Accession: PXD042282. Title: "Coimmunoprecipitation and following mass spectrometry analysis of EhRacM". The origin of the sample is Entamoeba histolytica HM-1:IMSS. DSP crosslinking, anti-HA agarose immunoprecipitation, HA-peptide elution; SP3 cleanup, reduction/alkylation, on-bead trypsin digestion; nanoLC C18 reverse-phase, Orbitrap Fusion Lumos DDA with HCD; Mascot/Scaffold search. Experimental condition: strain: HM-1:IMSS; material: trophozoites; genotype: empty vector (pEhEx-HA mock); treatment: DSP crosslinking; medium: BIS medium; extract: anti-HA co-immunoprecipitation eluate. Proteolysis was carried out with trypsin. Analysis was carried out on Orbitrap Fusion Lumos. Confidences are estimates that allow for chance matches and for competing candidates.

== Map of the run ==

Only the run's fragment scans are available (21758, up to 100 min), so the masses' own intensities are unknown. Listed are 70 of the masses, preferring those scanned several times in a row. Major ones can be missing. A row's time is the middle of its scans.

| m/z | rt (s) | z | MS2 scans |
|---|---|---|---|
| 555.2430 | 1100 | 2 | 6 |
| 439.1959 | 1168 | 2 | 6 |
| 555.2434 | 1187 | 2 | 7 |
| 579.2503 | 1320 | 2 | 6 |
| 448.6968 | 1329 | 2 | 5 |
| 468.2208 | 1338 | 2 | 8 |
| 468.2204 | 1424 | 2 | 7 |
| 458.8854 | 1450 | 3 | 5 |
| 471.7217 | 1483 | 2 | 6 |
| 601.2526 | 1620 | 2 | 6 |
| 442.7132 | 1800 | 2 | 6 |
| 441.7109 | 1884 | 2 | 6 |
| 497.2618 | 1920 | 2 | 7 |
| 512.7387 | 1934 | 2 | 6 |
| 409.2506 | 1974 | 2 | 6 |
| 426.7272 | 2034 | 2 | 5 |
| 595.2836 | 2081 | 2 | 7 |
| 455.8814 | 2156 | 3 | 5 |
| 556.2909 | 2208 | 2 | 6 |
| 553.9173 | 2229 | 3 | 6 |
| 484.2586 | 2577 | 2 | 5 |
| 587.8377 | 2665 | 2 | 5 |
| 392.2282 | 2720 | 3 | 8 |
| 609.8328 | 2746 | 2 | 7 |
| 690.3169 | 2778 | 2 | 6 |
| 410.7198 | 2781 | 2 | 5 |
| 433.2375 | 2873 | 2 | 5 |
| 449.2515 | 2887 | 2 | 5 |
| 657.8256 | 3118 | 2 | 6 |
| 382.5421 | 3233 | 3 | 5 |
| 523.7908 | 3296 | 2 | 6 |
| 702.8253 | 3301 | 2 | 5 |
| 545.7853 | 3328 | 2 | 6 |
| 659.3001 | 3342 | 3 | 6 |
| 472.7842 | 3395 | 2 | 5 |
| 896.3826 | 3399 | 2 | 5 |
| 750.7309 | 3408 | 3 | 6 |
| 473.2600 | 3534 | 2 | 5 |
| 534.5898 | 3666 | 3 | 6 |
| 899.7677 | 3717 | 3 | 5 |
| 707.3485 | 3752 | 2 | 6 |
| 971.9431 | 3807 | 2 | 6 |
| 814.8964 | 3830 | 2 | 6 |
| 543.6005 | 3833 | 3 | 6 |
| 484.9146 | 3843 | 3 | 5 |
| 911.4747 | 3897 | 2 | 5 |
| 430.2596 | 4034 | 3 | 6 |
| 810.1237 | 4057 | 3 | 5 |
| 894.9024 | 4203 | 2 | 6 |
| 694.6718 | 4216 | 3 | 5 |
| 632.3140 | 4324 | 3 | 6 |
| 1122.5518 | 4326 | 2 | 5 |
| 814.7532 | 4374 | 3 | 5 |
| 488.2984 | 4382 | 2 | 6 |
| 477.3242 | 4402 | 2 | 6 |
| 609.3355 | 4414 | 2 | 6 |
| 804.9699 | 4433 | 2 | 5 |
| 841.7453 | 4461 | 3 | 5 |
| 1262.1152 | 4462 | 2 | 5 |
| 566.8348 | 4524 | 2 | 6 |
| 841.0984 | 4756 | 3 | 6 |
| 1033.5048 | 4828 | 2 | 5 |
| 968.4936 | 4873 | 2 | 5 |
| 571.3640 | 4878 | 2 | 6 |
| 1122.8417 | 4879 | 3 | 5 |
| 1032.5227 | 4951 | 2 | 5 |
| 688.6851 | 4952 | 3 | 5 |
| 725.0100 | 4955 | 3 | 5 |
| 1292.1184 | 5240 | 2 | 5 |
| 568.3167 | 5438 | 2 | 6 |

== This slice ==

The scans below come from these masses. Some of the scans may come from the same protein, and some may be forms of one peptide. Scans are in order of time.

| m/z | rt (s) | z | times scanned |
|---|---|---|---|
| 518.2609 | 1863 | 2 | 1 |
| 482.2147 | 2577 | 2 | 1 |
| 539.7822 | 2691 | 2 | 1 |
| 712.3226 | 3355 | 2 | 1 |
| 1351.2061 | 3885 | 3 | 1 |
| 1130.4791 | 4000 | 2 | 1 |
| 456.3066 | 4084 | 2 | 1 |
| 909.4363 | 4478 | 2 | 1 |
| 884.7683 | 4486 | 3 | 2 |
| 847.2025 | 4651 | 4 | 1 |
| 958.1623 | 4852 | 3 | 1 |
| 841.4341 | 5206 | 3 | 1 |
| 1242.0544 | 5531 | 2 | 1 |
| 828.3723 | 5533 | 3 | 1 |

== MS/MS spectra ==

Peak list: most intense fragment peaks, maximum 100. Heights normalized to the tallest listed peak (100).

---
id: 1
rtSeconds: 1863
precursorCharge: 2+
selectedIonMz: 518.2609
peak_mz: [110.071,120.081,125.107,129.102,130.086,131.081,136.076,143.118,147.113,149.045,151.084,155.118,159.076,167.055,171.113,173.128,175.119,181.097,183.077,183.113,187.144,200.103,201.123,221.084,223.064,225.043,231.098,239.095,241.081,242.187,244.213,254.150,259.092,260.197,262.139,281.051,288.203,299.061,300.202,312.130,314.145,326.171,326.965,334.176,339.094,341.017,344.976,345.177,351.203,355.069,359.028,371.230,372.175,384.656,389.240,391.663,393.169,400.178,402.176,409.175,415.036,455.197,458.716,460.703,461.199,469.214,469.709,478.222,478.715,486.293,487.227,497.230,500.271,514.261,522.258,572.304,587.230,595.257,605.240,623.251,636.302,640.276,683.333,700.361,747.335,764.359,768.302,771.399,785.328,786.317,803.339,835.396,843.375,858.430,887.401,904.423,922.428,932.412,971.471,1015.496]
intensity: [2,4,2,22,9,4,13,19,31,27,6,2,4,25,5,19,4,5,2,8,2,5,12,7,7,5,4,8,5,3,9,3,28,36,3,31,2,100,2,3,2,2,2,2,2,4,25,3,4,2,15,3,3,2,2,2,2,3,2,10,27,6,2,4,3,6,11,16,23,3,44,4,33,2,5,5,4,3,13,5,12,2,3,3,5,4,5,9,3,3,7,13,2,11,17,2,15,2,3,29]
Identified fragments:
- y1, 147.113
- y2, 262.139
- y3, 409.175
- y4, 522.258
- y5, 636.302
- y6, 764.359
- y7, 835.396
- y8, 922.428
- b2, 201.123
- b5, 514.261
- y1-H2O, 129.102
- y1-NH3, 130.086
- y3-CH4SO, 345.177
- y5-CH4SO, 572.304
- y6-CH4SO, 700.361
- y6-NH3, 747.335
- y7-CH4SO, 771.399
- y8-CH4SO, 858.430
- y8-H2O, 904.423
- b2-H2O, 183.113
- b3-H2O, 254.150
- b5-NH3, 497.230
- a2, 173.128
Likeliest peptide: LSAQNIM(ox)DK
Posterior probability: 99%
From: Peptidase C1A papain C-terminal domain-containing protein (EHI_093970, C4LYI8)

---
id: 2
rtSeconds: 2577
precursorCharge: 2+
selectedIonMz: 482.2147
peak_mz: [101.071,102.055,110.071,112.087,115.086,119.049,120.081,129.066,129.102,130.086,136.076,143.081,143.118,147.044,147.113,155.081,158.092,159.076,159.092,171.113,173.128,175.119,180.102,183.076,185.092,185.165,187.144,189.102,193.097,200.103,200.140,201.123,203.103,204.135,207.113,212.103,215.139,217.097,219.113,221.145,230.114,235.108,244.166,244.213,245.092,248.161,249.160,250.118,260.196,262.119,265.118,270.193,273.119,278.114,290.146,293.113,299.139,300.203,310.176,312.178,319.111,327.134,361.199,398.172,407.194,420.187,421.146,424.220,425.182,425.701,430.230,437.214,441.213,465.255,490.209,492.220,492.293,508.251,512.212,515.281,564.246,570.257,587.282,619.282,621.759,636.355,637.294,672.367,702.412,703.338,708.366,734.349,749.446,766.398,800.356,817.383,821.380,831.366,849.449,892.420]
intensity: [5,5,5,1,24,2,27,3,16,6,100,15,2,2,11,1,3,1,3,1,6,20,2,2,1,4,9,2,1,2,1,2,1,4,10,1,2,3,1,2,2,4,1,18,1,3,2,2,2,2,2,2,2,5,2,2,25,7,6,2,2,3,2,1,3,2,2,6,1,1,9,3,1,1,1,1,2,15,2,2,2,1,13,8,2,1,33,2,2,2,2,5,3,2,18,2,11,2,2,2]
Identified fragments:
- y1, 175.119
- y2, 290.146
- y3, 437.214
- y4, 508.251
- y5, 637.294
- y6, 800.356
- b2, 327.134
- y1-NH3, 158.092
- y2-NH3, 273.119
- y3-NH3, 420.187
- y5-H2O, 619.282
- a2, 299.139
- AF internal, 219.113
- YE-CO internal, 265.118
- YE internal, 293.113
- immonium E, 102.055
- immonium R-NH3, 112.087
- immonium F, 120.081
- immonium Y, 136.076
Likeliest peptide: YYEAFDR
Posterior probability: 99%
From: Conserved oligomeric Golgi complex subunit 3 (EHI_147890, C4M906)

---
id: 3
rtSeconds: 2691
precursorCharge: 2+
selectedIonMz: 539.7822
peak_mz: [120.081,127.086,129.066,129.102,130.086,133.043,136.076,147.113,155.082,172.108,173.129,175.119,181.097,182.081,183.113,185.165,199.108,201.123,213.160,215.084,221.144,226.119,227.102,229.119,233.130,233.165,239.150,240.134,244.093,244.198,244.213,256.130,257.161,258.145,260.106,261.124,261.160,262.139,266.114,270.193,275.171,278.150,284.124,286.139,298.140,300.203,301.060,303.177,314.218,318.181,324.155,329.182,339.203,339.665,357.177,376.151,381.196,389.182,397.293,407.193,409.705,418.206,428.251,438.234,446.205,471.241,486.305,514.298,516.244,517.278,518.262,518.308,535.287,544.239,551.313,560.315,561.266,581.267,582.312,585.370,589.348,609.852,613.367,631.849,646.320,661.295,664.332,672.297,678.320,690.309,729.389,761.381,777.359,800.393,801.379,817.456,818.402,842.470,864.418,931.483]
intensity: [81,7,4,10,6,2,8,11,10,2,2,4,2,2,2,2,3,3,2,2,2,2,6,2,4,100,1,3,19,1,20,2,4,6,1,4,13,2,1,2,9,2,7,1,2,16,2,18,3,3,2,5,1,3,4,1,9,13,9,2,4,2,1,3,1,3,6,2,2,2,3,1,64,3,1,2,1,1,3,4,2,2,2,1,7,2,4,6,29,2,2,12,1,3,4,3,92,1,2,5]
Identified fragments:
- y1, 147.113
- y2, 275.171
- y3, 438.234
- y4, 535.287
- y5, 664.332
- y6, 761.381
- y6++, 381.196
- y7, 818.402
- y7++, 409.705
- y8, 931.483
- b2, 261.160
- b3, 318.181
- y1-H2O, 129.102
- y1-NH3, 130.086
- y2-H2O, 257.161
- y2-NH3, 258.145
- y4-H2O, 517.278
- y4-NH3, 518.262
- y5-H2O, 646.320
- y5-NH3++, 324.155
- y7-H2O, 800.393
- y7-NH3, 801.379
- a2, 233.165
- GP-CO internal, 127.086
- GP internal, 155.082
- PE-CO internal, 199.108
- PE internal, 227.102
- PY-CO internal, 233.130
- PY internal, 261.124
- GPE-H2O internal, 266.114
- GPE internal, 284.124
- PYQ internal, 389.182
- immonium F, 120.081
- immonium Y, 136.076
Likeliest peptide: FIGPEPYQK
Posterior probability: 99%
From: Peptidase C1A papain C-terminal domain-containing protein (EHI_093970, C4LYI8)

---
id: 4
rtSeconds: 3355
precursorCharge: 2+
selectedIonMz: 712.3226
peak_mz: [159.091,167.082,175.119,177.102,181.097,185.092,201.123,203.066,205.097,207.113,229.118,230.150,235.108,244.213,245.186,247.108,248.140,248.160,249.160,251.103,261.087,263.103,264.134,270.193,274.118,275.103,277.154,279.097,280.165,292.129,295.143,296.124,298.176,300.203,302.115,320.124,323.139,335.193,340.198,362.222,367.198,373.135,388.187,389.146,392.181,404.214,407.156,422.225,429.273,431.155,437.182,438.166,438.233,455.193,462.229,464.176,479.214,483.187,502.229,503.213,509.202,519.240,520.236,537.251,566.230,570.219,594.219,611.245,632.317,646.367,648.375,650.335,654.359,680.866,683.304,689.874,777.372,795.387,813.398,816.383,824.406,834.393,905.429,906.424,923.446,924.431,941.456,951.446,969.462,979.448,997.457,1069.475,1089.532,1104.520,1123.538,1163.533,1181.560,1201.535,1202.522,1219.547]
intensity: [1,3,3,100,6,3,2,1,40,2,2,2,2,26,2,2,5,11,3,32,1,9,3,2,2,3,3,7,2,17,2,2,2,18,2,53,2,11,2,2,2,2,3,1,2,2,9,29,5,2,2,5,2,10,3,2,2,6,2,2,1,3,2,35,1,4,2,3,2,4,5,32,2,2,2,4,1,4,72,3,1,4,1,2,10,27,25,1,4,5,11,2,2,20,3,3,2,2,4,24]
Identified fragments:
- y2, 248.160
- y3, 335.193
- y4, 422.225
- y5, 537.251
- y6, 650.335
- y7, 813.398
- y8, 941.456
- y9, 1104.520
- y10, 1219.547
- b2, 205.097
- b3, 320.124
- b4, 483.187
- b5, 611.245
- y2-H2O, 230.150
- y4-H2O, 404.214
- y5-H2O, 519.240
- y7-H2O, 795.387
- y8-H2O, 923.446
- y8-NH3, 924.431
- y8-H2O++, 462.229
- y10-H2O, 1201.535
- y10-NH3, 1202.522
- b3-H2O, 302.115
- b5-NH3, 594.219
- a2, 177.102
- a3, 292.129
- a4, 455.193
- ID-CO internal, 201.123
- DS internal, 203.066
- ID internal, 229.118
- FD-CO internal, 235.108
- YI-CO internal, 249.160
- DY-CO internal, 251.103
- FD internal, 263.103
- YI internal, 277.154
- DY internal, 279.097
- YID internal, 392.181
- DYQ internal, 407.156
- YIDS internal, 479.214
- DYQY internal, 570.219
Likeliest peptide: GFDYQYIDSSTK
Posterior probability: 99%
From: Peptidase C1A papain C-terminal domain-containing protein (EHI_093970, C4LYI8)

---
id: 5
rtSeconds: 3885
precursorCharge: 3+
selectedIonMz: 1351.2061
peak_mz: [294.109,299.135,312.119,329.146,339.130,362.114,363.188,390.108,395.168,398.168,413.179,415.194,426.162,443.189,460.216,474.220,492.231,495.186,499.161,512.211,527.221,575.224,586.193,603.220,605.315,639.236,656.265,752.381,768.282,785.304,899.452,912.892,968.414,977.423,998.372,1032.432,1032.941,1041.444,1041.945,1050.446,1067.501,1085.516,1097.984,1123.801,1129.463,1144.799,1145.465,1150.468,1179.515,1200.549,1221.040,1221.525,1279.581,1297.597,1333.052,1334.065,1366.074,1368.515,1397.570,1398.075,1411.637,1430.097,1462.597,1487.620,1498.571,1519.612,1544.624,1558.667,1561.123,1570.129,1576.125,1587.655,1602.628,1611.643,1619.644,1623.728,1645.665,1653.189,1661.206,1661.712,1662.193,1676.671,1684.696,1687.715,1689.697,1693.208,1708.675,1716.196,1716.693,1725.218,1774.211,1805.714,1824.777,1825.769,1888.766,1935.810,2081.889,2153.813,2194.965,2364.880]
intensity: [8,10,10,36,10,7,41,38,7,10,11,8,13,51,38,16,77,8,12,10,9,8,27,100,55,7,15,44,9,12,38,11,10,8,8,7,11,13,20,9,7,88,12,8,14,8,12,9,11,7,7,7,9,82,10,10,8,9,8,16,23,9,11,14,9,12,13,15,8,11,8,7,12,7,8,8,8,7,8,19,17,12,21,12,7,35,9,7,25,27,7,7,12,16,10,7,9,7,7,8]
Identified fragments:
- y3, 363.188
- y4, 492.231
- y5, 605.315
- y6, 752.381
- y7, 899.452
- y9, 1085.516
- y10, 1200.549
- y11, 1297.597
- y12, 1411.637
- y13, 1558.667
- y14, 1687.715
- y15, 1824.777
- y15++, 912.892
- y17, 2081.889
- y17++, 1041.444
- y18, 2194.965
- y18++, 1097.984
- y19++, 1179.515
- y21++, 1333.052
- y22++, 1397.570
- y25++, 1576.125
- y26++, 1619.644
- y27++, 1676.671
- b3, 329.146
- b4, 443.189
- b5, 603.220
- b19, 2364.880
- y4-H2O, 474.220
- y9-H2O, 1067.501
- y11-H2O, 1279.581
- y14-CH4SO, 1623.728
- y16-NH3, 1935.810
- y16-NH3++, 968.414
- y17-H2O++, 1032.432
- y26-CH4SO++, 1587.655
- y28-H2O++, 1716.196
- y28-NH3++, 1716.693
- b3-NH3, 312.119
- b4-NH3, 426.162
- b5-NH3, 586.193
- b9-NH3, 998.372
- a4, 415.194
- a5, 575.224
- PNS internal, 299.135
- DNC(cam) internal, 390.108
- EQH internal, 395.168
- PNSN internal, 413.179
- PNSNN internal, 527.221
- PNSNNE internal, 656.265
- y17-H2O++ isotope, 1032.941
- y17++ isotope, 1041.945
- y22++ isotope, 1398.075
- y15 isotope, 1825.769
Likeliest peptide: NVDNC(cam)PNSNNEEC(cam)M(ox)YLEQHEM(ox)NPDGEFFIEDTK
Posterior probability: 99%
From: Peptidase C1A papain C-terminal domain-containing protein (EHI_093970, C4LYI8)

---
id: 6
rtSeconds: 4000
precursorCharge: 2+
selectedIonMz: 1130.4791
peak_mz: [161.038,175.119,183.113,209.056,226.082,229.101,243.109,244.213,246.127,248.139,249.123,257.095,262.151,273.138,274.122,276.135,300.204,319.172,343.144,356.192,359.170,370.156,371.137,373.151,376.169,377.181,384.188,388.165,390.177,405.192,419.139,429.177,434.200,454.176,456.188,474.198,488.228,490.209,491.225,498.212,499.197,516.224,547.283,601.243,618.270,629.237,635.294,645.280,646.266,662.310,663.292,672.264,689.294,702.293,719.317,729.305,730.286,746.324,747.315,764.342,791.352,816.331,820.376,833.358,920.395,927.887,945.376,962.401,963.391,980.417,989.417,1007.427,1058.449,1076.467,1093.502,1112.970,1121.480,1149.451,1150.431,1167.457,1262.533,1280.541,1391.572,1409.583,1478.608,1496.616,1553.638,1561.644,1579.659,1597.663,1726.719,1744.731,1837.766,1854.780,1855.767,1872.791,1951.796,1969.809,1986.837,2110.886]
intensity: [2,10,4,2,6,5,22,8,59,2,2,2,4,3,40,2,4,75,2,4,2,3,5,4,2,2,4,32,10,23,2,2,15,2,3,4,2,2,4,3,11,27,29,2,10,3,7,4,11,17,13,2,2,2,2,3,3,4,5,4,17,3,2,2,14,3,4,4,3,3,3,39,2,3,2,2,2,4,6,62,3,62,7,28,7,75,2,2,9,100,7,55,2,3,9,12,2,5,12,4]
Identified fragments:
- y1, 175.119
- y2, 262.151
- y3, 319.172
- y4, 434.200
- y5, 547.283
- y6, 662.310
- y7, 791.352
- y8, 920.395
- y9, 1007.427
- y10, 1167.457
- y11, 1280.541
- y12, 1409.583
- y13, 1496.616
- y14, 1597.663
- y15, 1744.731
- y16, 1872.791
- y17, 1986.837
- b2, 274.122
- b3, 388.165
- b4, 516.224
- b5, 663.292
- b6, 764.342
- b8, 980.417
- b9, 1093.502
- y9-H2O, 989.417
- y10-H2O, 1149.451
- y10-NH3, 1150.431
- y11-H2O, 1262.533
- y12-H2O, 1391.572
- y13-H2O, 1478.608
- y14-H2O, 1579.659
- y15-H2O, 1726.719
- y16-H2O, 1854.780
- y16-NH3, 1855.767
- y16-H2O++, 927.887
- y17-NH3, 1969.809
- b3-H2O, 370.156
- b3-NH3, 371.137
- b4-H2O, 498.212
- b4-NH3, 499.197
- b5-H2O, 645.280
- b5-NH3, 646.266
- b6-H2O, 746.324
- b6-NH3, 747.315
- b7-H2O, 833.358
- b8-H2O, 962.401
- b8-NH3, 963.391
- b9-NH3, 1076.467
- a2, 246.127
- a4, 488.228
- a5, 635.294
- precursor-H2O++, 1121.480
- NQ internal, 243.109
- QF-CO internal, 248.139
- FT internal, 249.123
- QF internal, 276.135
- LNQ internal, 356.192
- QFT-H2O internal, 359.170
- QFT internal, 377.181
- NQF internal, 390.177
- NQFT internal, 491.225
Likeliest peptide: C(cam)LNQFTSELC(cam)SEEDLDGSR
Posterior probability: 99%
From: Peptidase C1A papain C-terminal domain-containing protein (EHI_093970, C4LYI8)

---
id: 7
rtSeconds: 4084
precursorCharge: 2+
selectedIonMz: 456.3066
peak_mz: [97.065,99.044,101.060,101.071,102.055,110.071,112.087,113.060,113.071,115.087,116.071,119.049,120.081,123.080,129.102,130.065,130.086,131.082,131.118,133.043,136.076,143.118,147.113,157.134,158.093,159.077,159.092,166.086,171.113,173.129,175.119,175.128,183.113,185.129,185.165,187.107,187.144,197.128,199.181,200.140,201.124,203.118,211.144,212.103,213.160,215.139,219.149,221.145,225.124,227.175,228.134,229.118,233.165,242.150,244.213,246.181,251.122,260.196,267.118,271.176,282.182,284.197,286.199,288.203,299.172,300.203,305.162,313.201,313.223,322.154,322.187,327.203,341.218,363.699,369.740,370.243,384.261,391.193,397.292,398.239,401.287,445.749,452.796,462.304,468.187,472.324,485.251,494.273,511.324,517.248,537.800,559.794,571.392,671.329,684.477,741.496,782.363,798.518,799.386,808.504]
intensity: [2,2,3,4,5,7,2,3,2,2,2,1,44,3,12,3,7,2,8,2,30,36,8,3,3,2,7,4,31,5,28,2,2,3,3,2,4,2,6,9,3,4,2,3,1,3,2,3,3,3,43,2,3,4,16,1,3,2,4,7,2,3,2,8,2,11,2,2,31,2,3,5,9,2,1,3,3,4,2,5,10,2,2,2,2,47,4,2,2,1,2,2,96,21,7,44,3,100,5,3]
Identified fragments:
- y1, 175.119
- y2, 288.203
- y3, 401.287
- y4, 472.324
- y5, 571.392
- y5++, 286.199
- y6, 684.477
- y7, 741.496
- y8, 798.518
- b2, 171.113
- b3, 228.134
- b4, 341.218
- b6, 511.324
- y1-NH3, 158.093
- y2-NH3, 271.176
- y3-NH3, 384.261
- a2, 143.118
- a3, 200.140
- a4, 313.223
- AI-CO internal, 157.134
- AI internal, 185.129
- IV-CO internal, 185.165
- IL-CO internal, 199.181
- IV internal, 213.160
- IL internal, 227.175
- IVA internal, 284.197
- GGIV internal, 327.203
- immonium R-NH3, 112.087
Likeliest peptide: LGGIVAILR
Posterior probability: 99%
From: Pelota protein, putative (EHI_019600, C4MA46)

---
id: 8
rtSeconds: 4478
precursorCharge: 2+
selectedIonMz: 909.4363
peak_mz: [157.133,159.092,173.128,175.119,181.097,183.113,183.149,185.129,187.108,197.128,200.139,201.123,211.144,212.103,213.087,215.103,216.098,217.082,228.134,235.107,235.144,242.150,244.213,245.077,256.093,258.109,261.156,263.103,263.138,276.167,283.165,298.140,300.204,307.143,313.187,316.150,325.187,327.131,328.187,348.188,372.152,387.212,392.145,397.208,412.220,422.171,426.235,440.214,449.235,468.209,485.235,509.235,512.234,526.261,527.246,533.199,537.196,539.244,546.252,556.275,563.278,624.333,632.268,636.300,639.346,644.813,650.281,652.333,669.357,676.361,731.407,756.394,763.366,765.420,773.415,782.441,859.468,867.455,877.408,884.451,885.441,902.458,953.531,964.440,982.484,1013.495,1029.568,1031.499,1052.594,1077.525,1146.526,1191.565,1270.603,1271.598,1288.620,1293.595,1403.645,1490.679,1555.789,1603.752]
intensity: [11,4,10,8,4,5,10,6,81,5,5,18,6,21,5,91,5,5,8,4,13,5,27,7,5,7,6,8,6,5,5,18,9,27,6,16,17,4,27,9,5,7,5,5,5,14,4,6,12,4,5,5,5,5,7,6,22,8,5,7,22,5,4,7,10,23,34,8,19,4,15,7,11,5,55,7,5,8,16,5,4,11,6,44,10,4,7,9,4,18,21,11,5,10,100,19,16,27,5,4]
Identified fragments:
- y2, 307.143
- y3, 422.171
- y4, 537.196
- y5, 650.281
- y6, 763.366
- y7, 877.408
- y8, 964.440
- y9, 1077.525
- y10, 1191.565
- y11, 1288.620
- y11++, 644.813
- y12, 1403.645
- y13, 1490.679
- y14, 1603.752
- b2, 215.103
- b3, 328.187
- y5-H2O, 632.268
- y11-H2O, 1270.603
- y11-NH3, 1271.598
- y11-NH3++, 636.300
- b4-H2O, 397.208
- b5-H2O, 512.234
- a2, 187.108
- LS-CO internal, 173.128
- LS-H2O internal, 183.113
- NL-CO internal, 200.139
- LS internal, 201.123
- PN internal, 212.103
- DP internal, 213.087
- NL internal, 228.134
- LSD-H2O internal, 298.140
- LSD internal, 316.150
- PNL internal, 325.187
- DPN internal, 327.131
- PNLS internal, 412.220
- DPNL internal, 440.214
- PNLSN internal, 526.261
- PNLSNI internal, 639.346
Likeliest peptide: DVLSDPNLSNILDDC(cam)K
Posterior probability: 99%
From: Pelota protein, putative (EHI_019600, C4MA46)
Probable co-eluting peptide: ALQENLIGGYGTDVFDEEPINTSNK (3+, m/z 908.77): b2 185.129, y2 261.156, b3 313.187, y3 348.188, y4 449.235, b5 556.275, y5 563.278, b6 669.357, y6 676.361, y7 773.415, b7 782.441, y8 902.458, y9 1031.499, y10 1146.526, y11 1293.595

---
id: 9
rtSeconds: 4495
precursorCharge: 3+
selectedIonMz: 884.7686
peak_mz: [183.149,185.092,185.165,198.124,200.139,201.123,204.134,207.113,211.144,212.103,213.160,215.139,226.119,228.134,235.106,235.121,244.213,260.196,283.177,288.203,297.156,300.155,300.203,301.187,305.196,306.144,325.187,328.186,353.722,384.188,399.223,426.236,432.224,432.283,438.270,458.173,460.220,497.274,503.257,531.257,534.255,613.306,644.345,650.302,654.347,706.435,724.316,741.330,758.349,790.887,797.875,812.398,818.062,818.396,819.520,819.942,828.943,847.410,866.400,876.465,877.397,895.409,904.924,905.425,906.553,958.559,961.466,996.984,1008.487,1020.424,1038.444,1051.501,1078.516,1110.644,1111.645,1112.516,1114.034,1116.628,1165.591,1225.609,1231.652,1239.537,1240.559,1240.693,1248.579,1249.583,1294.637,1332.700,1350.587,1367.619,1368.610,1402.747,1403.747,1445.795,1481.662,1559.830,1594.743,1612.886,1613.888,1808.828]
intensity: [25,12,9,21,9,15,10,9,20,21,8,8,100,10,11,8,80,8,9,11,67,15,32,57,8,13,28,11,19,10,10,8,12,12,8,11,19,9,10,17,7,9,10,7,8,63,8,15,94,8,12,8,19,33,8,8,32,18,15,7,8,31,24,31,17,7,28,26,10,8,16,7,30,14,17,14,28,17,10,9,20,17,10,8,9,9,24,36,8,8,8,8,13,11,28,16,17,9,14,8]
Identified fragments:
- y2, 204.134
- y3, 301.187
- y7, 758.349
- y8, 895.409
- y9, 1008.487
- y12, 1367.619
- y13, 1481.662
- y13++, 741.330
- y14, 1594.743
- y14++, 797.875
- y15++, 847.410
- y16, 1808.828
- y16++, 904.924
- y17++, 961.466
- y18++, 996.984
- y19++, 1078.516
- y20++, 1114.034
- y22+++, 818.062
- b2, 201.123
- b4, 426.236
- b5, 497.274
- y3-H2O, 283.177
- y8-H2O, 877.397
- y12-NH3, 1350.587
- PQA internal, 297.156
- AID internal, 300.155
- AYA internal, 306.144
- IDV internal, 328.186
- SPQA internal, 384.188
- AIDV internal, 399.223
- PEAC(cam) internal, 458.173
- PQAY internal, 460.220
- PQAYA internal, 531.257
- y22+++ isotope, 818.396
- y16++ isotope, 905.425
- y12 isotope, 1368.610
Likeliest peptide: LSPQAYAIDVLNQC(cam)ALHPEAC(cam)PGK
Posterior probability: 99%
From: Peptidase C1A papain C-terminal domain-containing protein (EHI_093970, C4LYI8)

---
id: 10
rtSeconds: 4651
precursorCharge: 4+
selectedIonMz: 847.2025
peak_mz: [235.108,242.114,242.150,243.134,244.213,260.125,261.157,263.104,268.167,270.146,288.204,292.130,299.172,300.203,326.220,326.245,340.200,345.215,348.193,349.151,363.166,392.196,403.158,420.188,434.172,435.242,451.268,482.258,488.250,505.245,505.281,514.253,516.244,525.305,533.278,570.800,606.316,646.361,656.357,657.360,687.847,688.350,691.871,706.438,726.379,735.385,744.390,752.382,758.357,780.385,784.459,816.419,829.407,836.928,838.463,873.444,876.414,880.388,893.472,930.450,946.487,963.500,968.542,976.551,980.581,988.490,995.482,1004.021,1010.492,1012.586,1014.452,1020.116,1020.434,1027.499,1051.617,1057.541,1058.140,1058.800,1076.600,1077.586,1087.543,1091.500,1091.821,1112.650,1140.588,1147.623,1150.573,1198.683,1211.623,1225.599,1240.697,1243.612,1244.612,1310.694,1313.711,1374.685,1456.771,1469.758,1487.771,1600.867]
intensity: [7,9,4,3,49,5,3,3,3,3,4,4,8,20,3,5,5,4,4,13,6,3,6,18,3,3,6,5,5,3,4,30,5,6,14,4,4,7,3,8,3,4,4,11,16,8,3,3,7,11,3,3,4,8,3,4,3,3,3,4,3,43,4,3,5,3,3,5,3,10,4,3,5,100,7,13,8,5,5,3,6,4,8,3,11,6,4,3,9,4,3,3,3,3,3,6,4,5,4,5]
Identified fragments:
- y2, 288.204
- y3, 435.242
- y6, 758.357
- y7, 829.407
- y8, 930.450
- y9, 1027.499
- y9++, 514.253
- y10, 1140.588
- y10++, 570.800
- y11, 1211.623
- y11++, 606.316
- y12, 1374.685
- y12++, 687.847
- y14++, 780.385
- y15++, 836.928
- y16++, 893.472
- b3, 326.245
- b6, 656.357
- b7, 784.459
- b9, 980.581
- b10, 1051.617
- b11, 1198.683
- b12, 1313.711
- b12++, 657.360
- b14, 1487.771
- b14++, 744.390
- b15, 1600.867
- y9-CH4SO, 963.500
- y9-CH4SO++, 482.258
- y9-H2O++, 505.245
- y11-CH4SO, 1147.623
- y12-CH4SO, 1310.694
- b13-H2O++, 691.871
- b14-H2O, 1469.758
- b14-H2O++, 735.385
- PVA internal, 268.167
- PTA internal, 270.146
- IGQ internal, 299.172
- NKP internal, 340.200
- YAI internal, 348.193
- GQY internal, 349.151
- QYA internal, 363.166
- GQYA internal, 420.188
- y12++ isotope, 688.350
Likeliest peptide: LLVDTNKPVAFDSSLIIGQYAIPTAGHEM(ox)LR
Posterior probability: 99%
From: Peptidase C1A papain C-terminal domain-containing protein (EHI_093970, C4LYI8)

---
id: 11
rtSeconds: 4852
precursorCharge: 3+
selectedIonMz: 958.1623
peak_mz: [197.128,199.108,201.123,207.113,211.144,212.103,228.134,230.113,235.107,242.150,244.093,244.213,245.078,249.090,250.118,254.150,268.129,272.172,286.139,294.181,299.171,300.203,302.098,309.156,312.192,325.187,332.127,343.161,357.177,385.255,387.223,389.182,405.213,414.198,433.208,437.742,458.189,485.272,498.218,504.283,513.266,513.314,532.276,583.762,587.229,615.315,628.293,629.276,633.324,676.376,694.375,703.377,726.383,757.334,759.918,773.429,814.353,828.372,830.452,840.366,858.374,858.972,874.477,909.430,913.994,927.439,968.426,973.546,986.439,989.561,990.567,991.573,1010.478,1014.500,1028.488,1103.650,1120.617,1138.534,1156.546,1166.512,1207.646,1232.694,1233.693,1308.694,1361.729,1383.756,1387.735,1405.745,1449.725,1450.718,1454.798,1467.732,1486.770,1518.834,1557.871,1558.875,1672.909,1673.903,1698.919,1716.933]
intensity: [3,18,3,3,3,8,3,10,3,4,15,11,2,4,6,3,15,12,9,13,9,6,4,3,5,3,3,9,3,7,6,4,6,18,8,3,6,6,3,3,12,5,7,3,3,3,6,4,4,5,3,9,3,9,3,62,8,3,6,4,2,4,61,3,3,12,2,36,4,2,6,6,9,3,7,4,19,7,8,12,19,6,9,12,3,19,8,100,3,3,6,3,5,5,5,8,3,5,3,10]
Identified fragments:
- y2, 272.172
- y3, 385.255
- y4, 513.314
- y5, 676.376
- y6, 773.429
- y6++, 387.223
- y7, 874.477
- y7++, 437.742
- y8, 973.546
- y9, 1120.617
- y10, 1207.646
- y11, 1308.694
- y12, 1405.745
- y12++, 703.377
- y13, 1518.834
- y13++, 759.918
- y15, 1716.933
- y15++, 858.972
- b3, 299.171
- b4, 414.198
- b5, 513.266
- b6, 628.293
- b7, 757.334
- b8, 814.353
- b9, 927.439
- b10, 1028.488
- b11, 1156.546
- b14, 1467.732
- y12-H2O, 1387.735
- y12-H2O++, 694.375
- y15-H2O, 1698.919
- y16-H2O++, 913.994
- b9-H2O, 909.430
- b10-H2O, 1010.478
- b11-H2O, 1138.534
- b14-H2O, 1449.725
- a5, 485.272
- PT internal, 199.108
- VT internal, 201.123
- SF-CO internal, 207.113
- LP internal, 211.144
- TQ-H2O internal, 212.103
- VQ internal, 228.134
- TQ internal, 230.113
- SF internal, 235.107
- QL internal, 242.150
- QD internal, 244.093
- DE internal, 245.078
- PTS-H2O internal, 268.129
- PTS internal, 286.139
- PTL-H2O internal, 294.181
- DEG internal, 302.098
- PTL internal, 312.192
- VQD internal, 343.161
- PYQ internal, 389.182
- YQL internal, 405.213
- PTSF internal, 433.208
- QDVD internal, 458.189
- PTSFV internal, 532.276
- PTSFVT internal, 633.324
- b14-H2O isotope, 1450.718
Likeliest peptide: AVQDVDEGLTQPTLPTSFVTPYQLPR
Posterior probability: 99%
From: Peptidase C1A papain C-terminal domain-containing protein (EHI_093970, C4LYI8)

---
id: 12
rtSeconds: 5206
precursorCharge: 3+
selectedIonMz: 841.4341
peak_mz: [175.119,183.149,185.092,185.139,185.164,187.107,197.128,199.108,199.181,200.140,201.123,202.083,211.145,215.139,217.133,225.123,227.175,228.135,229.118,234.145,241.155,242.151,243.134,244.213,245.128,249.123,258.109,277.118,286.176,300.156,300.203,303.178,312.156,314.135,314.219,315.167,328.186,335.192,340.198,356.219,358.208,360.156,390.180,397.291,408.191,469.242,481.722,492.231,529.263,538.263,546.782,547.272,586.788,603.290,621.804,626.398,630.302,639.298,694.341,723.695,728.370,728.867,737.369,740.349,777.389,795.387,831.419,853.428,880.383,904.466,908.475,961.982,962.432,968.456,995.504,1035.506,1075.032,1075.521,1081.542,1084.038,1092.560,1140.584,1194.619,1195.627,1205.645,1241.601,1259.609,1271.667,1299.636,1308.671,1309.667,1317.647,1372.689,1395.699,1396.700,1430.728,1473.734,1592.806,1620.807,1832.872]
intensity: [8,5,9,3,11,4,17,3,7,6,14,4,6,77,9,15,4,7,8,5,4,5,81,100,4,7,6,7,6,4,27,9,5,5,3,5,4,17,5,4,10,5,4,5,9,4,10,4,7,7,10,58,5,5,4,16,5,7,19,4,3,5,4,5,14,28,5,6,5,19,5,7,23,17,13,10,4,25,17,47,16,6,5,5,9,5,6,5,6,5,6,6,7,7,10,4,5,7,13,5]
Identified fragments:
- y2, 234.145
- y3, 335.192
- y5, 547.272
- y6, 694.341
- y7, 795.387
- y8, 908.475
- y9, 995.504
- y10, 1092.560
- y10++, 546.782
- y11, 1205.645
- y16++, 904.466
- y17++, 961.982
- y18++, 1035.506
- y19++, 1084.038
- y20++, 1140.584
- b2, 243.134
- b3, 356.219
- b11, 1317.647
- b12, 1430.728
- y5-H2O, 529.263
- y10-NH3, 1075.521
- y10-NH3++, 538.263
- y19-H2O++, 1075.032
- b2-H2O, 225.123
- b11-H2O, 1299.636
- a2, 215.139
- LP-CO internal, 183.149
- PS internal, 185.092
- LL-CO internal, 199.181
- SI internal, 201.123
- LP internal, 211.145
- PF-CO internal, 217.133
- LL internal, 227.175
- DL internal, 229.118
- PF internal, 245.128
- TF internal, 249.123
- PDT internal, 314.135
- PFD internal, 360.156
Likeliest peptide: ELLPFDFRPSDLPSITFPDTSK
Posterior probability: 99%
From: Cytidine deaminase, putative (EHI_012930, C4LX65)

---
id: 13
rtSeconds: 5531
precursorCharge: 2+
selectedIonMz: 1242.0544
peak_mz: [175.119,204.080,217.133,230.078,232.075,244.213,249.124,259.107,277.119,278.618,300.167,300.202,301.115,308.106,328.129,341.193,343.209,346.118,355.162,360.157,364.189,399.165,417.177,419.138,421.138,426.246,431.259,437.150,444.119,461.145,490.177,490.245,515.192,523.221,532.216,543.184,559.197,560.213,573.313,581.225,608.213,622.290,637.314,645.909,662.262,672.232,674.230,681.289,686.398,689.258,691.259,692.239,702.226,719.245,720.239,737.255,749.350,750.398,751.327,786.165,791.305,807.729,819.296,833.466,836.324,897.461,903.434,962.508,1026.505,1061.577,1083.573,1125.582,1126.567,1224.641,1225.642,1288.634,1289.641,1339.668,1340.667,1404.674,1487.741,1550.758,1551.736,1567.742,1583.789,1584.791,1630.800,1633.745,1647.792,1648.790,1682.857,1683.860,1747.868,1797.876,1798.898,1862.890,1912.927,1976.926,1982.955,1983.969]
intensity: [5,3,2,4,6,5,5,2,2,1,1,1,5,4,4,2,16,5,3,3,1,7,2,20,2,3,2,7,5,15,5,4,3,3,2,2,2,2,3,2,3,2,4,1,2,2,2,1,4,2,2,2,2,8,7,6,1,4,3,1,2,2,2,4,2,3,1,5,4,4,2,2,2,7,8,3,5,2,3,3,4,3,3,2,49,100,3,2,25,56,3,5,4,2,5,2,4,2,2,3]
Identified fragments:
- y1, 175.119
- y3, 343.209
- y4, 490.245
- y5, 637.314
- y6, 750.398
- y7, 897.461
- y8, 1026.505
- y9, 1125.582
- y10, 1288.634
- y13, 1647.792
- b2, 277.119
- b3, 437.150
- b6, 737.255
- b7, 836.324
- y4-CH4SO, 426.246
- y5-CH4SO, 573.313
- y6-CH4SO, 686.398
- y7-CH4SO, 833.466
- y8-CH4SO, 962.508
- y9-CH4SO, 1061.577
- y10-CH4SO, 1224.641
- y11-CH4SO, 1339.668
- y13-CH4SO, 1583.789
- y14-CH4SO, 1682.857
- y15-CH4SO, 1797.876
- y17-CH4SO, 1982.955
- b2-H2O, 259.107
- b3-H2O, 419.138
- b4-H2O, 490.177
- b6-H2O, 719.245
- b6-NH3, 720.239
- b7-NH3, 819.296
- a2, 249.124
- AND internal, 301.115
- C(cam)AN internal, 346.118
- PFD internal, 360.157
- C(cam)AND internal, 461.145
- PFDY internal, 523.221
- PFDYV internal, 622.290
- PFDYVE internal, 751.327
- y10-CH4SO isotope, 1225.642
- y10 isotope, 1289.641
- y11-CH4SO isotope, 1340.667
- y14-CH4SO isotope, 1683.860
- y17-CH4SO isotope, 1983.969
Likeliest peptide: EFC(cam)ANDVPFDYVEFLFM(ox)PAR
Posterior probability: 99%
From: Peptidase C1A papain C-terminal domain-containing protein (EHI_093970, C4LYI8)

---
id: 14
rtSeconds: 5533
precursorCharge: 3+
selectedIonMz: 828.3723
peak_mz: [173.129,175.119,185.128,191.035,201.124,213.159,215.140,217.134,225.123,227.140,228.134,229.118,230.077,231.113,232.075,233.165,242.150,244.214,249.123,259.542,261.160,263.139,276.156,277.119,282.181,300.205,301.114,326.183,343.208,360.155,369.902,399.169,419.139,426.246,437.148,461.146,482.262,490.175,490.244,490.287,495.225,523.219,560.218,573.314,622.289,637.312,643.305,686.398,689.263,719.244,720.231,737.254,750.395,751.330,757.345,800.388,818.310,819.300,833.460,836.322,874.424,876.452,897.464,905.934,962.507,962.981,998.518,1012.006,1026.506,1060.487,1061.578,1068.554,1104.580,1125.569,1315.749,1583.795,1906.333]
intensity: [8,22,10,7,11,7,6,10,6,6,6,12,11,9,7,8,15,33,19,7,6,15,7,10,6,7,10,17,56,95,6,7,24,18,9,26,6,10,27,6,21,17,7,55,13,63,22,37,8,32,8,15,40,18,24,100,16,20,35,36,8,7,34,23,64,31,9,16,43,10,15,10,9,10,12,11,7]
Same neutral mass as scan 13, in a different charge state and at about the same time. The peaks in common include scan 13's y1, y3, y4, y5, y6, y7, y8 and y9.
Identified fragments:
- y1, 175.119
- y3, 343.208
- y4, 490.244
- y5, 637.312
- y6, 750.395
- y7, 897.464
- y8, 1026.506
- y9, 1125.569
- b2, 277.119
- b3, 437.148
- b6, 737.254
- b7, 836.322
- y3-NH3, 326.183
- y4-CH4SO, 426.246
- y5-CH4SO, 573.314
- y6-CH4SO, 686.398
- y7-CH4SO, 833.460
- y8-CH4SO, 962.507
- y9-CH4SO, 1061.578
- y13-CH4SO, 1583.795
- b3-H2O, 419.139
- b4-H2O, 490.175
- b6-H2O, 719.244
- b6-NH3, 720.231
- b7-H2O, 818.310
- b7-NH3, 819.300
- a2, 249.123
- AND internal, 301.114
- PFD internal, 360.155
- C(cam)AND internal, 461.146
- PFDY internal, 523.219
- PFDYV internal, 622.289
- PFDYVE internal, 751.330
Likeliest peptide: EFC(cam)ANDVPFDYVEFLFM(ox)PAR
Posterior probability: 99%
From: Peptidase C1A papain C-terminal domain-containing protein (EHI_093970, C4LYI8)

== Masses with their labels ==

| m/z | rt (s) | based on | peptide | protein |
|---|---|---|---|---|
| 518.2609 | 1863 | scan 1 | LSAQNIM(ox)DK | Peptidase C1A papain C-terminal domain-containing protein (C4LYI8) |
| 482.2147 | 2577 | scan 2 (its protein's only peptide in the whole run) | YYEAFDR | Conserved oligomeric Golgi complex subunit 3 (C4M906) (rests on one peptide) |
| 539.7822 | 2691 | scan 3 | FIGPEPYQK | Peptidase C1A papain C-terminal domain-containing protein (C4LYI8) |
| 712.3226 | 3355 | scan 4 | GFDYQYIDSSTK | Peptidase C1A papain C-terminal domain-containing protein (C4LYI8) |
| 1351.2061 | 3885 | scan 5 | NVDNC(cam)PNSNNEEC(cam)M(ox)YLEQHEM(ox)NPDGEFFIEDTK | Peptidase C1A papain C-terminal domain-containing protein (C4LYI8) |
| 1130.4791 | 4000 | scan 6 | C(cam)LNQFTSELC(cam)SEEDLDGSR | Peptidase C1A papain C-terminal domain-containing protein (C4LYI8) |
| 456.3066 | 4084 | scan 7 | LGGIVAILR | Pelota protein, putative (C4MA46) |
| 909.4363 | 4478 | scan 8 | DVLSDPNLSNILDDC(cam)K | Pelota protein, putative (C4MA46) |
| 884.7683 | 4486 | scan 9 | LSPQAYAIDVLNQC(cam)ALHPEAC(cam)PGK | Peptidase C1A papain C-terminal domain-containing protein (C4LYI8) |
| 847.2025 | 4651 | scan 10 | LLVDTNKPVAFDSSLIIGQYAIPTAGHEM(ox)LR | Peptidase C1A papain C-terminal domain-containing protein (C4LYI8) |
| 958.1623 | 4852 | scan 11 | AVQDVDEGLTQPTLPTSFVTPYQLPR | Peptidase C1A papain C-terminal domain-containing protein (C4LYI8) |
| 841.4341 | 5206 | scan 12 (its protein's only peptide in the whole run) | ELLPFDFRPSDLPSITFPDTSK | Cytidine deaminase, putative (C4LX65) (rests on one peptide) |
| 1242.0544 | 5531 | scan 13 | EFC(cam)ANDVPFDYVEFLFM(ox)PAR | Peptidase C1A papain C-terminal domain-containing protein (C4LYI8) |
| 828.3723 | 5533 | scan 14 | EFC(cam)ANDVPFDYVEFLFM(ox)PAR | Peptidase C1A papain C-terminal domain-containing protein (C4LYI8) |

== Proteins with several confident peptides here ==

- Scans 1, 3, 4, 5, 6, 9, 10, 11, 13 and 14: 9 peptides of Peptidase C1A papain C-terminal domain-containing protein (EHI_093970, C4LYI8). These scans cover residues 52-86, 126-149, 223-253, 258-290, 440-458, 491-510, 564-575 and 583-591 of its 595 residues.
- Scans 7 and 8: 2 peptides of Pelota protein, putative (EHI_019600, C4MA46). These scans cover residues 249-264 and 353-361 of its 403 residues.